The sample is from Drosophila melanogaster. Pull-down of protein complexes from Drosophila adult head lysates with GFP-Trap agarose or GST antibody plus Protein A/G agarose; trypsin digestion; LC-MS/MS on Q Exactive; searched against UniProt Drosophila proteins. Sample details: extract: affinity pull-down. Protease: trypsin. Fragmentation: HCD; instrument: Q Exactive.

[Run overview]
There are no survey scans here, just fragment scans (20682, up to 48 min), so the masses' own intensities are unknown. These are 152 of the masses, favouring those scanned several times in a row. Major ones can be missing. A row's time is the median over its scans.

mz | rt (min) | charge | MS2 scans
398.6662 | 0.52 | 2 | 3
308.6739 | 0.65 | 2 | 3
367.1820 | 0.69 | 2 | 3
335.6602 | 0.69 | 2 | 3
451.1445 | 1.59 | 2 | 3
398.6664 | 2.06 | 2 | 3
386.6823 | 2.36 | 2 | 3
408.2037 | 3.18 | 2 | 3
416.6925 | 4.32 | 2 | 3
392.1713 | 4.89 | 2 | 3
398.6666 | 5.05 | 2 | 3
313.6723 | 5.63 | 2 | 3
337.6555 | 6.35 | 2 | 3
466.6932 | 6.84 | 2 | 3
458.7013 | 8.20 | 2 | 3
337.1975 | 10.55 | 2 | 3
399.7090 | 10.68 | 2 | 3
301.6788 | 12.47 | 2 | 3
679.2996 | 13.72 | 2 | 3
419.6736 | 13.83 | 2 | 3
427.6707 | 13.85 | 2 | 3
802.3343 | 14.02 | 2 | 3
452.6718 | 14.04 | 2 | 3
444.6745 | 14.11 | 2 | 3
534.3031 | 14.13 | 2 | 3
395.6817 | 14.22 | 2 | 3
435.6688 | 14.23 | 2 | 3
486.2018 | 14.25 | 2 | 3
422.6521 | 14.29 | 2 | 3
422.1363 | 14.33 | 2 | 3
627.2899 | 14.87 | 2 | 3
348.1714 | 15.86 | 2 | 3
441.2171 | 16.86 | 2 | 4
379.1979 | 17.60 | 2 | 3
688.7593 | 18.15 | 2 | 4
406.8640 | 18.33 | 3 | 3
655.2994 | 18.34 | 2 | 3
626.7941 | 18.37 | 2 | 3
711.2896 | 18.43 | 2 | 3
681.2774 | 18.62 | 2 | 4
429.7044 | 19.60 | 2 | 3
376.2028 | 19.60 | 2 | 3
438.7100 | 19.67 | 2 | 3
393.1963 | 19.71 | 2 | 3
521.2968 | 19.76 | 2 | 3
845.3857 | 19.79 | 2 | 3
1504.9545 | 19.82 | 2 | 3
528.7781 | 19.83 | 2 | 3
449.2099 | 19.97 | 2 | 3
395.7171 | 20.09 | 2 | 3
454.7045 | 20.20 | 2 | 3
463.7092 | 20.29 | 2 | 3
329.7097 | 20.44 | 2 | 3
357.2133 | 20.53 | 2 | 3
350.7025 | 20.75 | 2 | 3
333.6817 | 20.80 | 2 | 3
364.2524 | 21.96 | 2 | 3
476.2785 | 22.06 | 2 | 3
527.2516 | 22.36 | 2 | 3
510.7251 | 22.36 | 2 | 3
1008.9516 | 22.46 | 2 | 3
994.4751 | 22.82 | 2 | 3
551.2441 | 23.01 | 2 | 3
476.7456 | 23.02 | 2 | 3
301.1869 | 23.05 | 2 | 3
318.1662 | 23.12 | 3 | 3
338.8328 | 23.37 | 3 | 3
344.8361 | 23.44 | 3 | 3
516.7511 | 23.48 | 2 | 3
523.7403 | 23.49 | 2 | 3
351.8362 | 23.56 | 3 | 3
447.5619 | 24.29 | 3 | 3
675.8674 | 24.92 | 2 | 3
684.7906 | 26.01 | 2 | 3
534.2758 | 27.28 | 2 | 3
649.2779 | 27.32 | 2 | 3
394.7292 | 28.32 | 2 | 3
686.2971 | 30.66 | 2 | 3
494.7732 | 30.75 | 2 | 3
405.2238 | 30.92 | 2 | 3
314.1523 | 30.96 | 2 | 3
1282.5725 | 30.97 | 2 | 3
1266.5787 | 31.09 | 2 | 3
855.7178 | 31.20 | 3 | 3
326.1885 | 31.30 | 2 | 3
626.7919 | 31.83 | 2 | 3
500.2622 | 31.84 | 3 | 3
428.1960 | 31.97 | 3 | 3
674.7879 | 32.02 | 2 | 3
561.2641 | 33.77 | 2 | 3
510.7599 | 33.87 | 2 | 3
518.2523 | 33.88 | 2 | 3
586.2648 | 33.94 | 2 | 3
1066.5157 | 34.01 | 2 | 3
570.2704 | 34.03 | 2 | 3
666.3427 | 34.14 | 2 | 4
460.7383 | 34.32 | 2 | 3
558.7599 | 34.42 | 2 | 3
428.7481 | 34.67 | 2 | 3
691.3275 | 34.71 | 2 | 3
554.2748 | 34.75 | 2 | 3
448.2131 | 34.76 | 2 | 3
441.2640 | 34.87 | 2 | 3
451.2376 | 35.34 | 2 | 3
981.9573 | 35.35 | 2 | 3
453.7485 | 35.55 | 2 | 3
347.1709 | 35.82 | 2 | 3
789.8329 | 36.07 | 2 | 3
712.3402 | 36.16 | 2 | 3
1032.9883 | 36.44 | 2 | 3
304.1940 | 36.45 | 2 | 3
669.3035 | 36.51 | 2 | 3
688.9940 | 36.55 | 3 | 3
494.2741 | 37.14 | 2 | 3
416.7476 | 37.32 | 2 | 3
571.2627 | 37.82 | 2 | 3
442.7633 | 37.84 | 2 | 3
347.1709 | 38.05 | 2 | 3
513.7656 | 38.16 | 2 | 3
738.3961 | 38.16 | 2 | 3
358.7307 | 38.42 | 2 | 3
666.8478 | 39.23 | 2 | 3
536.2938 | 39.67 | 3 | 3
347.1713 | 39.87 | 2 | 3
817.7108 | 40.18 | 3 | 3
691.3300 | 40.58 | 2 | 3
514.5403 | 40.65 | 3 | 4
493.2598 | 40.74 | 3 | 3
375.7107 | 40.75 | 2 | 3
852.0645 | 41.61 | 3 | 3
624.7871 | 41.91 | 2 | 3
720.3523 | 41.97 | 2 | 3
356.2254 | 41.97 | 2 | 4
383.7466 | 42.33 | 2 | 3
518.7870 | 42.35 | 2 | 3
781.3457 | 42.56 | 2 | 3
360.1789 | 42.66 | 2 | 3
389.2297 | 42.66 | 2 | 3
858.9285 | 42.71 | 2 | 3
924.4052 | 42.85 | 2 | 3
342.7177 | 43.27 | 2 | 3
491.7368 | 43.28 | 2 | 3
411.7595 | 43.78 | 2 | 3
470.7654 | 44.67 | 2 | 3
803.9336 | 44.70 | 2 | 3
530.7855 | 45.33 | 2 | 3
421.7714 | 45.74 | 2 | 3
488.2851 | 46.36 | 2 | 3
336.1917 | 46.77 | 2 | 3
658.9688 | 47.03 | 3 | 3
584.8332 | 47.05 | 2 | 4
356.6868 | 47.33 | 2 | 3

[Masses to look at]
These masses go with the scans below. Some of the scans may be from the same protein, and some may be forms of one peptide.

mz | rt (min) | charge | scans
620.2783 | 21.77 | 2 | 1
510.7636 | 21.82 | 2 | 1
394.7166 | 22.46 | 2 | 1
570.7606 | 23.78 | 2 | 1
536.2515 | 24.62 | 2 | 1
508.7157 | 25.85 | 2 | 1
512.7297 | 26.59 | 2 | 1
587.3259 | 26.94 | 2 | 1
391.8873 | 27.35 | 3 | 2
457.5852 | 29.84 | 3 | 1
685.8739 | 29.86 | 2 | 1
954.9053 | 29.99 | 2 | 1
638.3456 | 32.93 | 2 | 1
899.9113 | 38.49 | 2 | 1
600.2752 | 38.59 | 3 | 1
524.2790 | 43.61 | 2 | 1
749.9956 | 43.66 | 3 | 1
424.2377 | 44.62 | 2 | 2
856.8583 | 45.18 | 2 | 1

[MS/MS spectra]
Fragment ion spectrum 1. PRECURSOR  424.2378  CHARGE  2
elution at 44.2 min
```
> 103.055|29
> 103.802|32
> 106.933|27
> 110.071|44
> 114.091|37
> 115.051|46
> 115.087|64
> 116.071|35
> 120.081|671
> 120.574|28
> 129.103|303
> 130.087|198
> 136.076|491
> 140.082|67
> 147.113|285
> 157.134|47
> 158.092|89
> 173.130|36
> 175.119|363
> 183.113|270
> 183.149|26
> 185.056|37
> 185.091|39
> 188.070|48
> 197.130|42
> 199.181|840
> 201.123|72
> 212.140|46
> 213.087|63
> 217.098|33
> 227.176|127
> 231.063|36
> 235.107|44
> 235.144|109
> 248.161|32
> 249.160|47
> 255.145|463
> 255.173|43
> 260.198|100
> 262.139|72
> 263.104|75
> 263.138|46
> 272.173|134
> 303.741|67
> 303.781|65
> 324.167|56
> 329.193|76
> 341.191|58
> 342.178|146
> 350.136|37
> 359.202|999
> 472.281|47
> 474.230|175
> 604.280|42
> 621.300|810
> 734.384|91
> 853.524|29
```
Candidate peptides:
* LIFDSPR, probability 0.99
From: Terribly reduced optic lobes, isoform BD (trol, A0ACD4DAU3)
Peak assignments:
120.081: immonium F
158.092: y_1-NH3+
175.119: y_1+
185.091: internal SP
199.181: a_2+
227.176: b_2+
235.107: internal FD-CO
255.145: y_2-NH3+
263.104: internal FD
272.173: y_2+
341.191: y_3-H2O+
342.178: y_3-NH3+
350.136: internal FDS
359.202: y_3+
474.230: y_4+
621.300: y_5+
734.384: y_6+

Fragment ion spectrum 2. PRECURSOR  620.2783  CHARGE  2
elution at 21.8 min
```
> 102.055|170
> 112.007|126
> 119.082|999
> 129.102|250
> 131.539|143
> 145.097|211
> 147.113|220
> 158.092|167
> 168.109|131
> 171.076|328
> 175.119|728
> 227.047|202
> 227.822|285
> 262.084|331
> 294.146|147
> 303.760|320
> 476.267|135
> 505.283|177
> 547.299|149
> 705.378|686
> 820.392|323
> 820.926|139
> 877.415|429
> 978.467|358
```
Candidate peptides:
* TC(+57.02)TGDGTAMVAR, probability 0.99
From: Succinate dehydrogenase [ubiquinone] flavoprotein subunit, mitochondrial (SdhA, Q94523)
Peak assignments:
158.092: y_1-NH3+
175.119: y_1+
262.084: b_2+
476.267: y_4+
547.299: y_5+
705.378: y_7+
820.392: y_8+
877.415: y_9+
978.467: y_10+

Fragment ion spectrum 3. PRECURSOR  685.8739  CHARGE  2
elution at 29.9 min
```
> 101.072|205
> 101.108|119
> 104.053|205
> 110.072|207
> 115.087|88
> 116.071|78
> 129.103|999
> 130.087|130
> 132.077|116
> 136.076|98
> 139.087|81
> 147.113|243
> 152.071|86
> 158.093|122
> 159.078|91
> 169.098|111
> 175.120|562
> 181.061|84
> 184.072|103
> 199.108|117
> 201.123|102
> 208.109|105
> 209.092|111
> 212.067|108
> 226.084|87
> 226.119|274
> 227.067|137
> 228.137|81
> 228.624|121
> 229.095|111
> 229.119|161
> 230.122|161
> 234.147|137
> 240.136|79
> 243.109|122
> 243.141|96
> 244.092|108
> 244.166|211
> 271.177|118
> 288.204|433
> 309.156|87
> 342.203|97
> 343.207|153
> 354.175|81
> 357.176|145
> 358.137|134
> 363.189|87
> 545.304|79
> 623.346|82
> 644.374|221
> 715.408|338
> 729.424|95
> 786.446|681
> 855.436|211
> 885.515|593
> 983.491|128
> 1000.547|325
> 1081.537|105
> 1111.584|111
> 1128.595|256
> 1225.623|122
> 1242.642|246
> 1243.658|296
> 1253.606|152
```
Candidate peptides:
* KNQDVAAVQEIR, probability 0.99
From: Probable 26S proteasome non-ATPase regulatory subunit 3 (Rpn3, P25161)
Peak assignments:
101.072: immonium Q
101.108: a_1+
158.093: y_1-NH3+
175.120: y_1+
226.119: b_2-NH3+
243.109: internal NQ
243.141: b_2+
244.092: internal QD
271.177: y_2-NH3+
288.204: y_2+
343.207: a_3+
354.175: b_3-NH3+
357.176: internal VQE
358.137: internal NQD
545.304: y_4+
644.374: y_5+
715.408: y_6+
786.446: y_7+
885.515: y_8+
1000.547: y_9+
1111.584: y_10-NH3+
1128.595: y_10+
1225.623: y_11-NH3+
1242.642: y_11+

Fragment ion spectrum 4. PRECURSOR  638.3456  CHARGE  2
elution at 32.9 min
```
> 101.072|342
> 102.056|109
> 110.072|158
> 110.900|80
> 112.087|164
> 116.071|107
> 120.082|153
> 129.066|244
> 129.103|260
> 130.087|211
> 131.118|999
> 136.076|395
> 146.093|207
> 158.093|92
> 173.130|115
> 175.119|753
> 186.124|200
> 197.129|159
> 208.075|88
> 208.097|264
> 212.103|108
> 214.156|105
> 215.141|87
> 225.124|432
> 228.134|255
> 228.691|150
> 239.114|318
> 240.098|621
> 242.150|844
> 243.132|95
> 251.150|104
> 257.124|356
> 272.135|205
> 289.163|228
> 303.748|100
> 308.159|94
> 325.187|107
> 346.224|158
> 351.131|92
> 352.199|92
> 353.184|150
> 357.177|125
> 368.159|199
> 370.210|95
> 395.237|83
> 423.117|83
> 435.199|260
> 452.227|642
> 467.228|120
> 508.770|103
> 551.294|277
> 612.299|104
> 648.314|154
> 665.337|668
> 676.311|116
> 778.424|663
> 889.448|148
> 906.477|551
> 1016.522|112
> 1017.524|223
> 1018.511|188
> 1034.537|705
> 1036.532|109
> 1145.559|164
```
Candidate peptides:
* LQQQLNVYNR, probability 0.99
From: Terribly reduced optic lobes, isoform BD (trol, A0ACD4DAU3)
Peak assignments:
101.072: immonium Q
112.087: immonium R-NH3
136.076: immonium Y
158.093: y_1-NH3+
175.119: y_1+
214.156: a_2+
225.124: b_2-NH3+
228.134: internal LN
242.150: b_2+
257.124: internal QQ
272.135: y_2-NH3+
289.163: y_2+
352.199: b_3-H2O+
353.184: b_3-NH3+
370.210: b_3+
435.199: y_3-NH3+
452.227: y_3+
551.294: y_4+
648.314: y_5-NH3+
665.337: y_5+
778.424: y_6+
889.448: y_7-NH3+
906.477: y_7+
1017.524: y_8-NH3+
1034.537: y_8+
1145.559: y_9-NH3+

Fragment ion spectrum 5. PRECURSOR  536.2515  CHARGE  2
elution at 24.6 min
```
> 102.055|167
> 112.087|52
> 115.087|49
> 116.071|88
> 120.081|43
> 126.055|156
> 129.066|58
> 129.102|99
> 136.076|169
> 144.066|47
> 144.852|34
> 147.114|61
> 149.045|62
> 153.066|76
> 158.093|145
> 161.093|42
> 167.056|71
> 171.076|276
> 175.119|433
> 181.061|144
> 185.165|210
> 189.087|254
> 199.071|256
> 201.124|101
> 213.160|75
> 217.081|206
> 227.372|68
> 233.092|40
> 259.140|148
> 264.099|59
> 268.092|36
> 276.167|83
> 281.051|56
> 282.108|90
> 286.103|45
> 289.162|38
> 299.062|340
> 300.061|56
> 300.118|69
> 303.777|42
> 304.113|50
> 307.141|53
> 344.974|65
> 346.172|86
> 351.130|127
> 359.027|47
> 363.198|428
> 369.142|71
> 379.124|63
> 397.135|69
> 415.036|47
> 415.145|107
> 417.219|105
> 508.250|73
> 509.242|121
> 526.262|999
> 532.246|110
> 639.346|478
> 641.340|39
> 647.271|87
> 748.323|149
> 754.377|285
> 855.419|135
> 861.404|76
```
Candidate peptides:
* ESTDIYSTR, probability 0.99
From: Probable 26S proteasome non-ATPase regulatory subunit 3 (Rpn3, P25161)
Peak assignments:
102.055: a_1+
112.087: immonium R-NH3
136.076: immonium Y
158.093: y_1-NH3+
175.119: y_1+
189.087: a_2+
199.071: b_2-H2O+
217.081: b_2+
259.140: y_2-NH3+
276.167: y_2+
286.103: internal STD-H2O
300.118: b_3-H2O+
304.113: internal STD
346.172: y_3-NH3+
363.198: y_3+
415.145: b_4-H2O+
508.250: y_4-H2O+
526.262: y_4+
639.346: y_5+
754.377: y_6+
855.419: y_7+

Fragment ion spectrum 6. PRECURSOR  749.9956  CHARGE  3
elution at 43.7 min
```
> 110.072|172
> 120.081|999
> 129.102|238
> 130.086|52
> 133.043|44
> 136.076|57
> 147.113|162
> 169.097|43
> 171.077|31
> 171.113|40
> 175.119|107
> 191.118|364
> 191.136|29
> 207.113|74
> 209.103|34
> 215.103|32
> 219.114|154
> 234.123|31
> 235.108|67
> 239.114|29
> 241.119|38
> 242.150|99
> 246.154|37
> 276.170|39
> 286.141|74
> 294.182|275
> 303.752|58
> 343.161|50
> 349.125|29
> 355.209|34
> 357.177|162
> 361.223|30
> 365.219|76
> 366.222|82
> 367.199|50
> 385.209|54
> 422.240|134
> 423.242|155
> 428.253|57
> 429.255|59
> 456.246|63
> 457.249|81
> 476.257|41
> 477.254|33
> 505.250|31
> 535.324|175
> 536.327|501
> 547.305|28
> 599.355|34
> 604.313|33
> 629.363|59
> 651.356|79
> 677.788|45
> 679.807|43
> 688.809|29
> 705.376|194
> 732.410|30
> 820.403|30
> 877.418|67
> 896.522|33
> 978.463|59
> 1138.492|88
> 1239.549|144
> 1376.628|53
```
Relative to scan 2, this peptide measures about 1008.42 Da heavier. Shared peaks include scan 2's y_1+, y_4+, y_5+, y_7+, y_8+, y_9+ and y_10+.
Candidate peptides:
* AFFSC(+57.02)TSAHTC(+57.02)TGDGTAMVAR, probability 0.90
From: Succinate dehydrogenase [ubiquinone] flavoprotein subunit, mitochondrial (SdhA, Q94523)
Peak assignments:
110.072: immonium H
120.081: immonium F
133.043: immonium C(cam)
171.113: internal VA
175.119: y_1+
191.118: a_2+
207.113: internal FS-CO
209.103: internal AH
219.114: b_2+
235.108: internal FS
239.114: internal HT
246.154: y_2+
476.257: y_4+
547.305: y_5+
679.807: y_13-H2O++
688.809: y_13++
705.376: y_7+
820.403: y_8+
877.418: y_9+
978.463: y_10+
1138.492: y_11+
1239.549: y_12+
1376.628: y_13+

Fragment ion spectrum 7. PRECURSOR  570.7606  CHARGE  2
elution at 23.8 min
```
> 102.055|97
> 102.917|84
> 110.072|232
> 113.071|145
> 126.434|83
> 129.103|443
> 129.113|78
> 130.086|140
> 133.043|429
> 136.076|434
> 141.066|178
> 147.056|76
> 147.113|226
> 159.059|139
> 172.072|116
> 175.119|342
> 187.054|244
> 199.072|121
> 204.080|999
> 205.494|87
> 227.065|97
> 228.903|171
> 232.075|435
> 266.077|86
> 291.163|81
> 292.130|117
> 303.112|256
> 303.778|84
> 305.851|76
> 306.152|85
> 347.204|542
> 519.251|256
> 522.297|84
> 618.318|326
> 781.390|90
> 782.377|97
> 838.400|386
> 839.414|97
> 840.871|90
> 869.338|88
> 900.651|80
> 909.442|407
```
Candidate peptides:
* C(+57.02)AAGYVGDATR, probability 0.99
From: Terribly reduced optic lobes, isoform BD (trol, A0ACD4DAU3)
Peak assignments:
129.113: immonium R
133.043: a_1+
136.076: immonium Y
175.119: y_1+
204.080: a_2+
232.075: b_2+
292.130: internal AGY
303.112: b_3+
347.204: y_3+
519.251: y_5+
618.318: y_6+
781.390: y_7+
838.400: y_8+
909.442: y_9+

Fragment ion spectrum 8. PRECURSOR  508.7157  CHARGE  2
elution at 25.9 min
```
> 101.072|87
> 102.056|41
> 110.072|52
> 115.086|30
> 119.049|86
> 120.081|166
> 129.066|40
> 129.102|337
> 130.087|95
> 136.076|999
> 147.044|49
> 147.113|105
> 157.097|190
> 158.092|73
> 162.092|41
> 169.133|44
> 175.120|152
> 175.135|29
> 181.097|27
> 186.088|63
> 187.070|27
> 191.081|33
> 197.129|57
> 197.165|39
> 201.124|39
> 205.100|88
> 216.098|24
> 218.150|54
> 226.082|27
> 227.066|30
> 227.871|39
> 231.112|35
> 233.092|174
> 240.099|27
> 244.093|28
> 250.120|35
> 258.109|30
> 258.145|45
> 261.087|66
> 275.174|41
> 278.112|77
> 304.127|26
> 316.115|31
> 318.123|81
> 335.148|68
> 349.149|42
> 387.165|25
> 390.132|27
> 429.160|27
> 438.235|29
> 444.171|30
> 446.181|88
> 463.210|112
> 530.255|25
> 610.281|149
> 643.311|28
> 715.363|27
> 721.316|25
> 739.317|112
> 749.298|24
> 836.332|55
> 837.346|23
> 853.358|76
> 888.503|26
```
Candidate peptides:
* YNEFQC(+57.02)R, probability 0.99
From: Terribly reduced optic lobes, isoform BD (trol, A0ACD4DAU3)
Peak assignments:
101.072: immonium Q
102.056: immonium E
120.081: immonium F
136.076: immonium Y
158.092: y_1-NH3+
175.120: y_1+
216.098: internal NE-CO
226.082: internal NE-H2O
244.093: internal NE
250.120: a_2+
261.087: b_2-NH3+
278.112: b_2+
318.123: y_2-NH3+
335.148: y_2+
390.132: b_3-NH3+
446.181: y_3-NH3+
463.210: y_3+
610.281: y_4+
739.317: y_5+
836.332: y_6-NH3+
853.358: y_6+

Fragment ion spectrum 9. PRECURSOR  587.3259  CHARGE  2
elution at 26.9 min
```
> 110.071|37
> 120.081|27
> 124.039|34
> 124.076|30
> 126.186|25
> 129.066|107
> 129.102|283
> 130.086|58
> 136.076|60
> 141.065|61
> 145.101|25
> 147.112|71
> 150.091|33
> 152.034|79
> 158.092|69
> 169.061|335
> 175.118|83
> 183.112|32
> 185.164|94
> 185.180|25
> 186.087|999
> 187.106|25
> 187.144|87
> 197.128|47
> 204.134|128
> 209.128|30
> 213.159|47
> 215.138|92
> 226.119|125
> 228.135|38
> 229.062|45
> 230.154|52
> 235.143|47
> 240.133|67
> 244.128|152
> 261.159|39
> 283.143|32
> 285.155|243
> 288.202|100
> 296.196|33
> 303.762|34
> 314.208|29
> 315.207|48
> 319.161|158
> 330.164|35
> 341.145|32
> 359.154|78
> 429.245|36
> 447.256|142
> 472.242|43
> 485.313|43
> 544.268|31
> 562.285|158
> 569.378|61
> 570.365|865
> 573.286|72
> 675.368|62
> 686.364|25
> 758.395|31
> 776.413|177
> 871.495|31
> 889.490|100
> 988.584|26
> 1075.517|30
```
Candidate peptides:
* GQVITIDKDGK, probability 0.99
From: Succinate dehydrogenase [ubiquinone] flavoprotein subunit, mitochondrial (SdhA, Q94523)
Peak assignments:
129.102: y_1-H2O+
130.086: y_1-NH3+
147.112: y_1+
158.092: a_2+
169.061: b_2-NH3+
185.164: internal VI-CO
186.087: b_2+
187.106: y_2-NH3+
187.144: internal IT-CO
197.128: internal IT-H2O
204.134: y_2+
213.159: internal VI
215.138: internal IT
228.135: internal QV
244.128: internal DK
285.155: b_3+
296.196: internal VIT-H2O
314.208: internal VIT
319.161: y_3+
330.164: internal TID
359.154: internal DKD
429.245: y_4-H2O+
447.256: y_4+
472.242: internal IDKD
544.268: y_5-H2O+
562.285: y_5+
675.368: y_6+
758.395: y_7-H2O+
776.413: y_7+
871.495: y_8-H2O+
889.490: y_8+

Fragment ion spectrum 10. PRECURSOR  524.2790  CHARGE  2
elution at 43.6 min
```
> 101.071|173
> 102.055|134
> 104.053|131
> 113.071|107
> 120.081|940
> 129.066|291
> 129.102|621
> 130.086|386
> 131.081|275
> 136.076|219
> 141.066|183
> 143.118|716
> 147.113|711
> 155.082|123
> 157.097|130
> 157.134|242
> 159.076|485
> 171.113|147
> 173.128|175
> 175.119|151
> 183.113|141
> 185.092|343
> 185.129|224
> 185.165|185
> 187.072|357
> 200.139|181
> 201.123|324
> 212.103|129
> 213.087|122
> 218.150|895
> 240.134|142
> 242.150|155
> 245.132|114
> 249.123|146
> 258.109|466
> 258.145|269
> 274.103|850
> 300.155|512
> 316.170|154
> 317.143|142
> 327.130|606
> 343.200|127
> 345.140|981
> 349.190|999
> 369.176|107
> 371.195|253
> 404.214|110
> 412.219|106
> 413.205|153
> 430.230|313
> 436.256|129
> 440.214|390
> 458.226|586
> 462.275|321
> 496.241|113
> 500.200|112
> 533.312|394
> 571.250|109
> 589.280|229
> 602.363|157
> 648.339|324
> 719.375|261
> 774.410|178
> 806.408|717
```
Candidate peptides:
* AGISADALMAK, probability 0.99
From: Probable 26S proteasome non-ATPase regulatory subunit 3 (Rpn3, P25161)
Peak assignments:
101.071: a_2+
104.053: immonium M
129.066: b_2+
129.102: y_1-H2O+
130.086: y_1-NH3+
147.113: y_1+
200.139: y_2-H2O+
201.123: y_2-NH3+
218.150: y_2+
240.134: internal GIS-H2O
242.150: b_3+
258.109: internal ADA
258.145: internal GIS
274.103: internal SAD
300.155: internal DAL
316.170: internal ALM
345.140: internal SADA
349.190: y_3+
371.195: internal ADAL
462.275: y_4+
533.312: y_5+
648.339: y_6+
719.375: y_7+
806.408: y_8+

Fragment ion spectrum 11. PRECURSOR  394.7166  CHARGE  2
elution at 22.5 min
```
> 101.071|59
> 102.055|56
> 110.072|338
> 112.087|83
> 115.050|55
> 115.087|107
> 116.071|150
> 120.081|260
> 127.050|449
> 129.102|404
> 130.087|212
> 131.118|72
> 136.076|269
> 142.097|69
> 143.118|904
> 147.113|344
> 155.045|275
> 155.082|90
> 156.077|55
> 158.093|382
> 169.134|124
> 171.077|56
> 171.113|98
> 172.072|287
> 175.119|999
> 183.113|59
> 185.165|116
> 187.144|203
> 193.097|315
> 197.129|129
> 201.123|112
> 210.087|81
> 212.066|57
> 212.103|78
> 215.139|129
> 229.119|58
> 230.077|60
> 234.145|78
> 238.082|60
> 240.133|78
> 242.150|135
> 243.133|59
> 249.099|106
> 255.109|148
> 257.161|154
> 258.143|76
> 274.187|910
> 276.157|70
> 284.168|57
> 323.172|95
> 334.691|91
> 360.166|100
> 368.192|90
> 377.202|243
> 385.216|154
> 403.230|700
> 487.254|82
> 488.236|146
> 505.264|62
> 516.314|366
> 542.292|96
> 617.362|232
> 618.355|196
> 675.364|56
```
Candidate peptides:
* GNTLEVR, probability 0.99
From: Terribly reduced optic lobes, isoform BD (trol, A0ACD4DAU3)
Peak assignments:
102.055: immonium E
112.087: immonium R-NH3
155.045: b_2-NH3+
158.093: y_1-NH3+
172.072: b_2+
175.119: y_1+
255.109: b_3-H2O+
257.161: y_2-NH3+
274.187: y_2+
368.192: b_4-H2O+
385.216: y_3-H2O+
403.230: y_3+
516.314: y_4+
617.362: y_5+

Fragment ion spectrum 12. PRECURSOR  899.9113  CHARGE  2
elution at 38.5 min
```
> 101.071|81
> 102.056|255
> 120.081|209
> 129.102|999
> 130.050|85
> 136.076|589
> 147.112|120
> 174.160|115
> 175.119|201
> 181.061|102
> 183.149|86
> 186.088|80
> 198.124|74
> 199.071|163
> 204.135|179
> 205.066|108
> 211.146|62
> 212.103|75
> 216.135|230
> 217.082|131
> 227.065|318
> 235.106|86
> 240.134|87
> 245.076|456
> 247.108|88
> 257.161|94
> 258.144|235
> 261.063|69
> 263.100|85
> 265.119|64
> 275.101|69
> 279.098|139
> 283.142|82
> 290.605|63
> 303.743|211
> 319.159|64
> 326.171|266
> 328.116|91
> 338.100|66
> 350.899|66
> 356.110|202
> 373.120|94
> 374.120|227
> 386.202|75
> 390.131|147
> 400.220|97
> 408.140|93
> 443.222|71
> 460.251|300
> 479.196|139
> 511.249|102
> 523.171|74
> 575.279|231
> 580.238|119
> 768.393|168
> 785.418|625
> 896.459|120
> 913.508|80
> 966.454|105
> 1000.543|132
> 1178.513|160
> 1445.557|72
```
Candidate peptides:
* EDEYDFSKPLDGQQK, probability 0.99
From: Succinate dehydrogenase [ubiquinone] flavoprotein subunit, mitochondrial (SdhA, Q94523)
Peak assignments:
101.071: immonium Q
102.056: a_1+
120.081: immonium F
129.102: y_1-H2O+
136.076: immonium Y
147.112: y_1+
183.149: internal PL-CO
186.088: internal GQ
198.124: internal SK-H2O
211.146: internal PL
216.135: internal SK
217.082: a_2+
227.065: b_2-H2O+
235.106: internal FS
245.076: b_2+
257.161: y_2-H2O+
258.144: y_2-NH3+
263.100: internal DF
279.098: internal YD
326.171: internal PLD
356.110: b_3-H2O+
374.120: b_3+
386.202: y_3-NH3+
390.131: internal DEY-H2O
408.140: internal DEY
443.222: y_4-NH3+
460.251: y_4+
511.249: internal PLDGQ
523.171: internal DEYD
575.279: y_5+
768.393: y_7-NH3+
785.418: y_7+
913.508: y_8+
1000.543: y_9+

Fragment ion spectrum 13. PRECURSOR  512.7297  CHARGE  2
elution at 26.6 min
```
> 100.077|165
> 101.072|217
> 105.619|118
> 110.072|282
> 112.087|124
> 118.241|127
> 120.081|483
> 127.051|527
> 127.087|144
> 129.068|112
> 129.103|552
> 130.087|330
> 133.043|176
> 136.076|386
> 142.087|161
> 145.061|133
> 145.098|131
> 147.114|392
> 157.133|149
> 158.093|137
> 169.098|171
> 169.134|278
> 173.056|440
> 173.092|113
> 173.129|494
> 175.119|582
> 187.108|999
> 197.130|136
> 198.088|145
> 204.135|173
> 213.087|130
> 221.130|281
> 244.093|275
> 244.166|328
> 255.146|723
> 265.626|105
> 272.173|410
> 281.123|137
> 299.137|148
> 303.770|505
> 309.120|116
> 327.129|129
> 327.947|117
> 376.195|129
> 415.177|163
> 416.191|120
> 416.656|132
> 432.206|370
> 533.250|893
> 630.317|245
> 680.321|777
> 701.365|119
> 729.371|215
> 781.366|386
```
Candidate peptides:
* GDATFTC(+57.02)PR, probability 0.99
From: Terribly reduced optic lobes, isoform BD (trol, A0ACD4DAU3)
Peak assignments:
112.087: immonium R-NH3
120.081: immonium F
133.043: immonium C(cam)
145.061: a_2+
158.093: y_1-NH3+
173.056: b_2+
175.119: y_1+
244.093: b_3+
255.146: y_2-NH3+
272.173: y_2+
327.129: b_4-H2O+
415.177: y_3-NH3+
432.206: y_3+
533.250: y_4+
680.321: y_5+
781.366: y_6+

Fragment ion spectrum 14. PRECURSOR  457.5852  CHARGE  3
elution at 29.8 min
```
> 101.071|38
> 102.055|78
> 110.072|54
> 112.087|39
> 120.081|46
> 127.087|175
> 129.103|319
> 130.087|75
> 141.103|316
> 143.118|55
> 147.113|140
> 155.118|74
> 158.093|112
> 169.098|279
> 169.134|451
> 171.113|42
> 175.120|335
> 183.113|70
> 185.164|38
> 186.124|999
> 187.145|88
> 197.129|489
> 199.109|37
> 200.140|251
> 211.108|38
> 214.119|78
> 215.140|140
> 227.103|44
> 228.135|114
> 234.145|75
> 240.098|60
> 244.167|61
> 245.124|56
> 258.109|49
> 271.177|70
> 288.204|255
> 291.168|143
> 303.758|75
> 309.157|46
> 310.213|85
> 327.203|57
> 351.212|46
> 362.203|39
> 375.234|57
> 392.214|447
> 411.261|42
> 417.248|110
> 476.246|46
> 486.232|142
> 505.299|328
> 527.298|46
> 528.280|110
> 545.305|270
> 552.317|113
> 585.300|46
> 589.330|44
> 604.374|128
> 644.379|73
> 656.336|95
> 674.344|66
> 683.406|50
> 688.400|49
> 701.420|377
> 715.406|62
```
Same neutral mass as scan 3, at another charge and at about the same time. The peaks in common include that scan's y_1+, y_2+, y_4+, y_5+ and y_6+.
Candidate peptides:
* KNQDVAAVQEIR, probability 0.99
From: Probable 26S proteasome non-ATPase regulatory subunit 3 (Rpn3, P25161)
Peak assignments:
101.071: immonium Q
102.055: immonium E
112.087: immonium R-NH3
158.093: y_1-NH3+
175.120: y_1+
271.177: y_2-NH3+
288.204: y_2+
417.248: y_3+
486.232: b_4+
527.298: y_4-H2O+
528.280: y_4-NH3+
545.305: y_4+
585.300: b_5+
644.379: y_5+
656.336: b_6+
715.406: y_6+
Probable co-eluting peptide: NVPVITGSK, charge 2, m/z 457.77; its peaks: y_1+ 147.113, b_2+ 214.119, y_2+ 234.145, y_3+ 291.168, y_4+ 392.214, y_5+ 505.299, y_7+ 701.420

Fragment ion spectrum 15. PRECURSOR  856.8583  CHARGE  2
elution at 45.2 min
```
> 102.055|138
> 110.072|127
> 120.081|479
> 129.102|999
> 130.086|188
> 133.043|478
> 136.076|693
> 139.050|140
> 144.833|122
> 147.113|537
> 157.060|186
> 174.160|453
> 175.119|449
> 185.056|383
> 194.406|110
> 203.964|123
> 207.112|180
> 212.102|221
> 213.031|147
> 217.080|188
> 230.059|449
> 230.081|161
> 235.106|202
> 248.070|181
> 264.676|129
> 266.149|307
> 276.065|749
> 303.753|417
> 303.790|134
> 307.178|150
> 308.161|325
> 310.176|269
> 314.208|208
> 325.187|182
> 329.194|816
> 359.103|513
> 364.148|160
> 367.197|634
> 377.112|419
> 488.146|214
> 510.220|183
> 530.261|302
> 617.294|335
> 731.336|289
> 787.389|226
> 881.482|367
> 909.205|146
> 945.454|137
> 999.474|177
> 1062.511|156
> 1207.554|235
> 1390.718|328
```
Candidate peptides:
* C(+57.02)DTEFDTINSYGYK, probability 0.99
From: LD41874p (Dmel\CG10237, Q9VIW5)
Peak assignments:
102.055: immonium E
120.081: immonium F
129.102: y_1-H2O+
130.086: y_1-NH3+
133.043: a_1+
136.076: immonium Y
147.113: y_1+
217.080: internal DT
248.070: a_2+
276.065: b_2+
310.176: y_2+
359.103: b_3-H2O+
364.148: internal FDT
367.197: y_3+
377.112: b_3+
488.146: b_4-H2O+
530.261: y_4+
617.294: y_5+
731.336: y_6+
1207.554: y_10+

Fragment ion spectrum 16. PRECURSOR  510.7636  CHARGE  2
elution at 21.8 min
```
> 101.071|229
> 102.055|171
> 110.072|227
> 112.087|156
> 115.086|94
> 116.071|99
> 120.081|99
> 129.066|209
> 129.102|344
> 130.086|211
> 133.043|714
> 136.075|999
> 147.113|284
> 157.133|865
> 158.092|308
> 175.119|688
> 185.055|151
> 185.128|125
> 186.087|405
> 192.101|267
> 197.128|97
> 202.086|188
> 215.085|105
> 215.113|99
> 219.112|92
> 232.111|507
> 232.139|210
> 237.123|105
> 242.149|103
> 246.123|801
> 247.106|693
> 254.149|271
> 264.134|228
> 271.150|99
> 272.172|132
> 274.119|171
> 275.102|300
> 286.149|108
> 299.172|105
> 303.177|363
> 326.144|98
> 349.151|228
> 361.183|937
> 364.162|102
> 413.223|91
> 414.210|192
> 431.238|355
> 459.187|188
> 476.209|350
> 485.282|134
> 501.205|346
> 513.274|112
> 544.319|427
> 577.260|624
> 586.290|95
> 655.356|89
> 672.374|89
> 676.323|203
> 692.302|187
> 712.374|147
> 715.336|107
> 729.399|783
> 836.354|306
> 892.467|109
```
Candidate peptides:
* QYGQLQAGR, probability 0.99
From: Terribly reduced optic lobes, isoform BD (trol, A0ACD4DAU3)
Peak assignments:
101.071: a_1+
112.087: immonium R-NH3
136.075: immonium Y
158.092: y_1-NH3+
175.119: y_1+
215.113: y_2-NH3+
232.139: y_2+
264.134: a_2+
274.119: b_2-H2O+
275.102: b_2-NH3+
286.149: y_3-NH3+
299.172: internal GQL
303.177: y_3+
349.151: b_3+
413.223: y_4-H2O+
414.210: y_4-NH3+
431.238: y_4+
544.319: y_5+
655.356: y_6-NH3+
672.374: y_6+
712.374: y_7-NH3+
729.399: y_7+
892.467: y_8+

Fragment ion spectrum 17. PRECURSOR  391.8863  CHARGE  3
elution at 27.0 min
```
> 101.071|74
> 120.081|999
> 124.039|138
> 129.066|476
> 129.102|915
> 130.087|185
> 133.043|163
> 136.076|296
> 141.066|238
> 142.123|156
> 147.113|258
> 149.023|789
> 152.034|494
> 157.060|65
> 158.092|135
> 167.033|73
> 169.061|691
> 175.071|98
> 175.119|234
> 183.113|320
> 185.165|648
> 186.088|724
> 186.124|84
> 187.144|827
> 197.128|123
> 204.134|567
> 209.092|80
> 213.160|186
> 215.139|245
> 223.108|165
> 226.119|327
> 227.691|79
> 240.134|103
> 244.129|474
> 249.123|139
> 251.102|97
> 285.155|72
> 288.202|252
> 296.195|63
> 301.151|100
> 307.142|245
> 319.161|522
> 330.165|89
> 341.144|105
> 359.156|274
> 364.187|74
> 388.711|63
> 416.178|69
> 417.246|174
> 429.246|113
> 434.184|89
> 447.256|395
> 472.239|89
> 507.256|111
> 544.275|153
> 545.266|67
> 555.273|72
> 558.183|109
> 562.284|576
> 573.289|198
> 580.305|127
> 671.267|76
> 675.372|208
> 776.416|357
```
The same neutral mass as scan 9, in a different charge state and at about the same time. Shared peaks include scan 9's b_3+, y_1+, y_2+, y_3+, y_4+, y_5+, y_6+ and y_7+.
Candidate peptides:
* GQVITIDKDGK, probability 0.99
From: Succinate dehydrogenase [ubiquinone] flavoprotein subunit, mitochondrial (SdhA, Q94523)
Peak assignments:
101.071: immonium Q
129.102: y_1-H2O+
130.087: y_1-NH3+
147.113: y_1+
158.092: a_2+
169.061: b_2-NH3+
186.088: b_2+
186.124: y_2-H2O+
204.134: y_2+
285.155: b_3+
301.151: y_3-H2O+
319.161: y_3+
330.165: internal TID
359.156: internal DKD
388.711: y_7++
416.178: internal DKDG
429.246: y_4-H2O+
447.256: y_4+
472.239: internal IDKD
544.275: y_5-H2O+
562.284: y_5+
675.372: y_6+
776.416: y_7+

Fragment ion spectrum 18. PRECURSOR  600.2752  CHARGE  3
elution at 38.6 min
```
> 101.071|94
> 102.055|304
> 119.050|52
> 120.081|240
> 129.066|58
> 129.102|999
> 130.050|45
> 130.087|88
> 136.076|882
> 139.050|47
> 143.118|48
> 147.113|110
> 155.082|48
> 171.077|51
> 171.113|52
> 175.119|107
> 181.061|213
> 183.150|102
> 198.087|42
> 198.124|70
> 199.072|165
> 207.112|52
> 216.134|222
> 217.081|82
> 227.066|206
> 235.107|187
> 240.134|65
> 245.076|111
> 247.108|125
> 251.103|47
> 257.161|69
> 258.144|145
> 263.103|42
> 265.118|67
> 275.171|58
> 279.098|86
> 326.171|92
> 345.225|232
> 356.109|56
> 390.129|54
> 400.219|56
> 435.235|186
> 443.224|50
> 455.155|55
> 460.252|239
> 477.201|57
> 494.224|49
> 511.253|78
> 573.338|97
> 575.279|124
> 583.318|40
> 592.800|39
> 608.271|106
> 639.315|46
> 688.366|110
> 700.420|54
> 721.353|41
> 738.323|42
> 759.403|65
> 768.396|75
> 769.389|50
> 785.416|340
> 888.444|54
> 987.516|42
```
Same neutral mass as scan 12, at another charge and at about the same time. The peaks in common include scan 12's b_2+, y_1+, y_4+, y_5+ and y_7+.
Candidate peptides:
* EDEYDFSKPLDGQQK, probability 0.99
From: Succinate dehydrogenase [ubiquinone] flavoprotein subunit, mitochondrial (SdhA, Q94523)
Peak assignments:
101.071: immonium Q
102.055: a_1+
120.081: immonium F
129.102: y_1-H2O+
130.087: y_1-NH3+
136.076: immonium Y
147.113: y_1+
198.124: internal SK-H2O
207.112: internal FS-CO
216.134: internal SK
217.081: a_2+
227.066: b_2-H2O+
235.107: internal FS
245.076: b_2+
251.103: internal YD-CO
257.161: y_2-H2O+
258.144: y_2-NH3+
263.103: internal DF
275.171: y_2+
279.098: internal YD
326.171: internal PLD
356.109: b_3-H2O+
443.224: y_4-NH3+
460.252: y_4+
511.253: internal PLDGQ
575.279: y_5+
688.366: y_6+
768.396: y_7-NH3+
785.416: y_7+

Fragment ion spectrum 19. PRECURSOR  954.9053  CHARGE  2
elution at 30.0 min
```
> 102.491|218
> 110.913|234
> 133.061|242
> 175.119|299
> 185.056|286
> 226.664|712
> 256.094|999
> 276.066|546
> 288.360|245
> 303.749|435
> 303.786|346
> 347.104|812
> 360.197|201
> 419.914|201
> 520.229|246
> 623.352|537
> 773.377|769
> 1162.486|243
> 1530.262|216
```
Candidate peptides:
* DC(+57.02)AIEGTQC(+57.02)TPGVC(+57.02)GAGR, probability 0.90
From: Terribly reduced optic lobes, isoform BD (trol, A0ACD4DAU3)
Peak assignments:
175.119: y_1+
276.066: b_2+
347.104: b_3+
360.197: y_4+
520.229: y_5+
773.377: y_8+

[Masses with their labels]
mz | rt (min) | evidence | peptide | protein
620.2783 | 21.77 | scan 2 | TC(+57.02)TGDGTAMVAR | SdhA
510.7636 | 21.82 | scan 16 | QYGQLQAGR | trol
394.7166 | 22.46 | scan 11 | GNTLEVR | trol
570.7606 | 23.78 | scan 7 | C(+57.02)AAGYVGDATR | trol
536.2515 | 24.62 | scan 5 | ESTDIYSTR | Rpn3
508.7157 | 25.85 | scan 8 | YNEFQC(+57.02)R | trol
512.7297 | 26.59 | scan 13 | GDATFTC(+57.02)PR | trol
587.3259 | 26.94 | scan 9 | GQVITIDKDGK | SdhA
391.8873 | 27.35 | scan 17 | GQVITIDKDGK | SdhA
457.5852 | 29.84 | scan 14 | KNQDVAAVQEIR | Rpn3
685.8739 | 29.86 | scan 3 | KNQDVAAVQEIR | Rpn3
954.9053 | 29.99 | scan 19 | DC(+57.02)AIEGTQC(+57.02)TPGVC(+57.02)GAGR | trol
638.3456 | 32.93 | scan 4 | LQQQLNVYNR | trol
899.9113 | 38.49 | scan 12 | EDEYDFSKPLDGQQK | SdhA
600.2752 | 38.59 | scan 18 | EDEYDFSKPLDGQQK | SdhA
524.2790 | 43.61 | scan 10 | AGISADALMAK | Rpn3
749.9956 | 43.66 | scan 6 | AFFSC(+57.02)TSAHTC(+57.02)TGDGTAMVAR | SdhA
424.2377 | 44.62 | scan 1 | LIFDSPR | trol
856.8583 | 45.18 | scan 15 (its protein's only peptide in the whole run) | C(+57.02)DTEFDTINSYGYK | LD41874p (Q9VIW5) (rests on one peptide)

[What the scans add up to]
- Scans 1, 4, 7, 8, 11, 13, 16 and 19: 8 peptides of Terribly reduced optic lobes, isoform BD (trol, A0ACD4DAU3). These scans cover residues 312-321, 407-415, 1524-1530, 2316-2326, 2842-2848, 2938-2944, 3733-3741 and 3994-4011 of its 4489 residues.
- Scans 2, 6, 9, 12, 17 and 18: 4 peptides of Succinate dehydrogenase [ubiquinone] flavoprotein subunit, mitochondrial (SdhA, Q94523). These scans cover residues 259-279, 416-426 and 599-613 of its 661 residues.
- Scans 3, 5, 10 and 14: 3 peptides of Probable 26S proteasome non-ATPase regulatory subunit 3 (Rpn3, P25161). These scans cover residues 28-39, 145-155 and 423-431 of its 494 residues.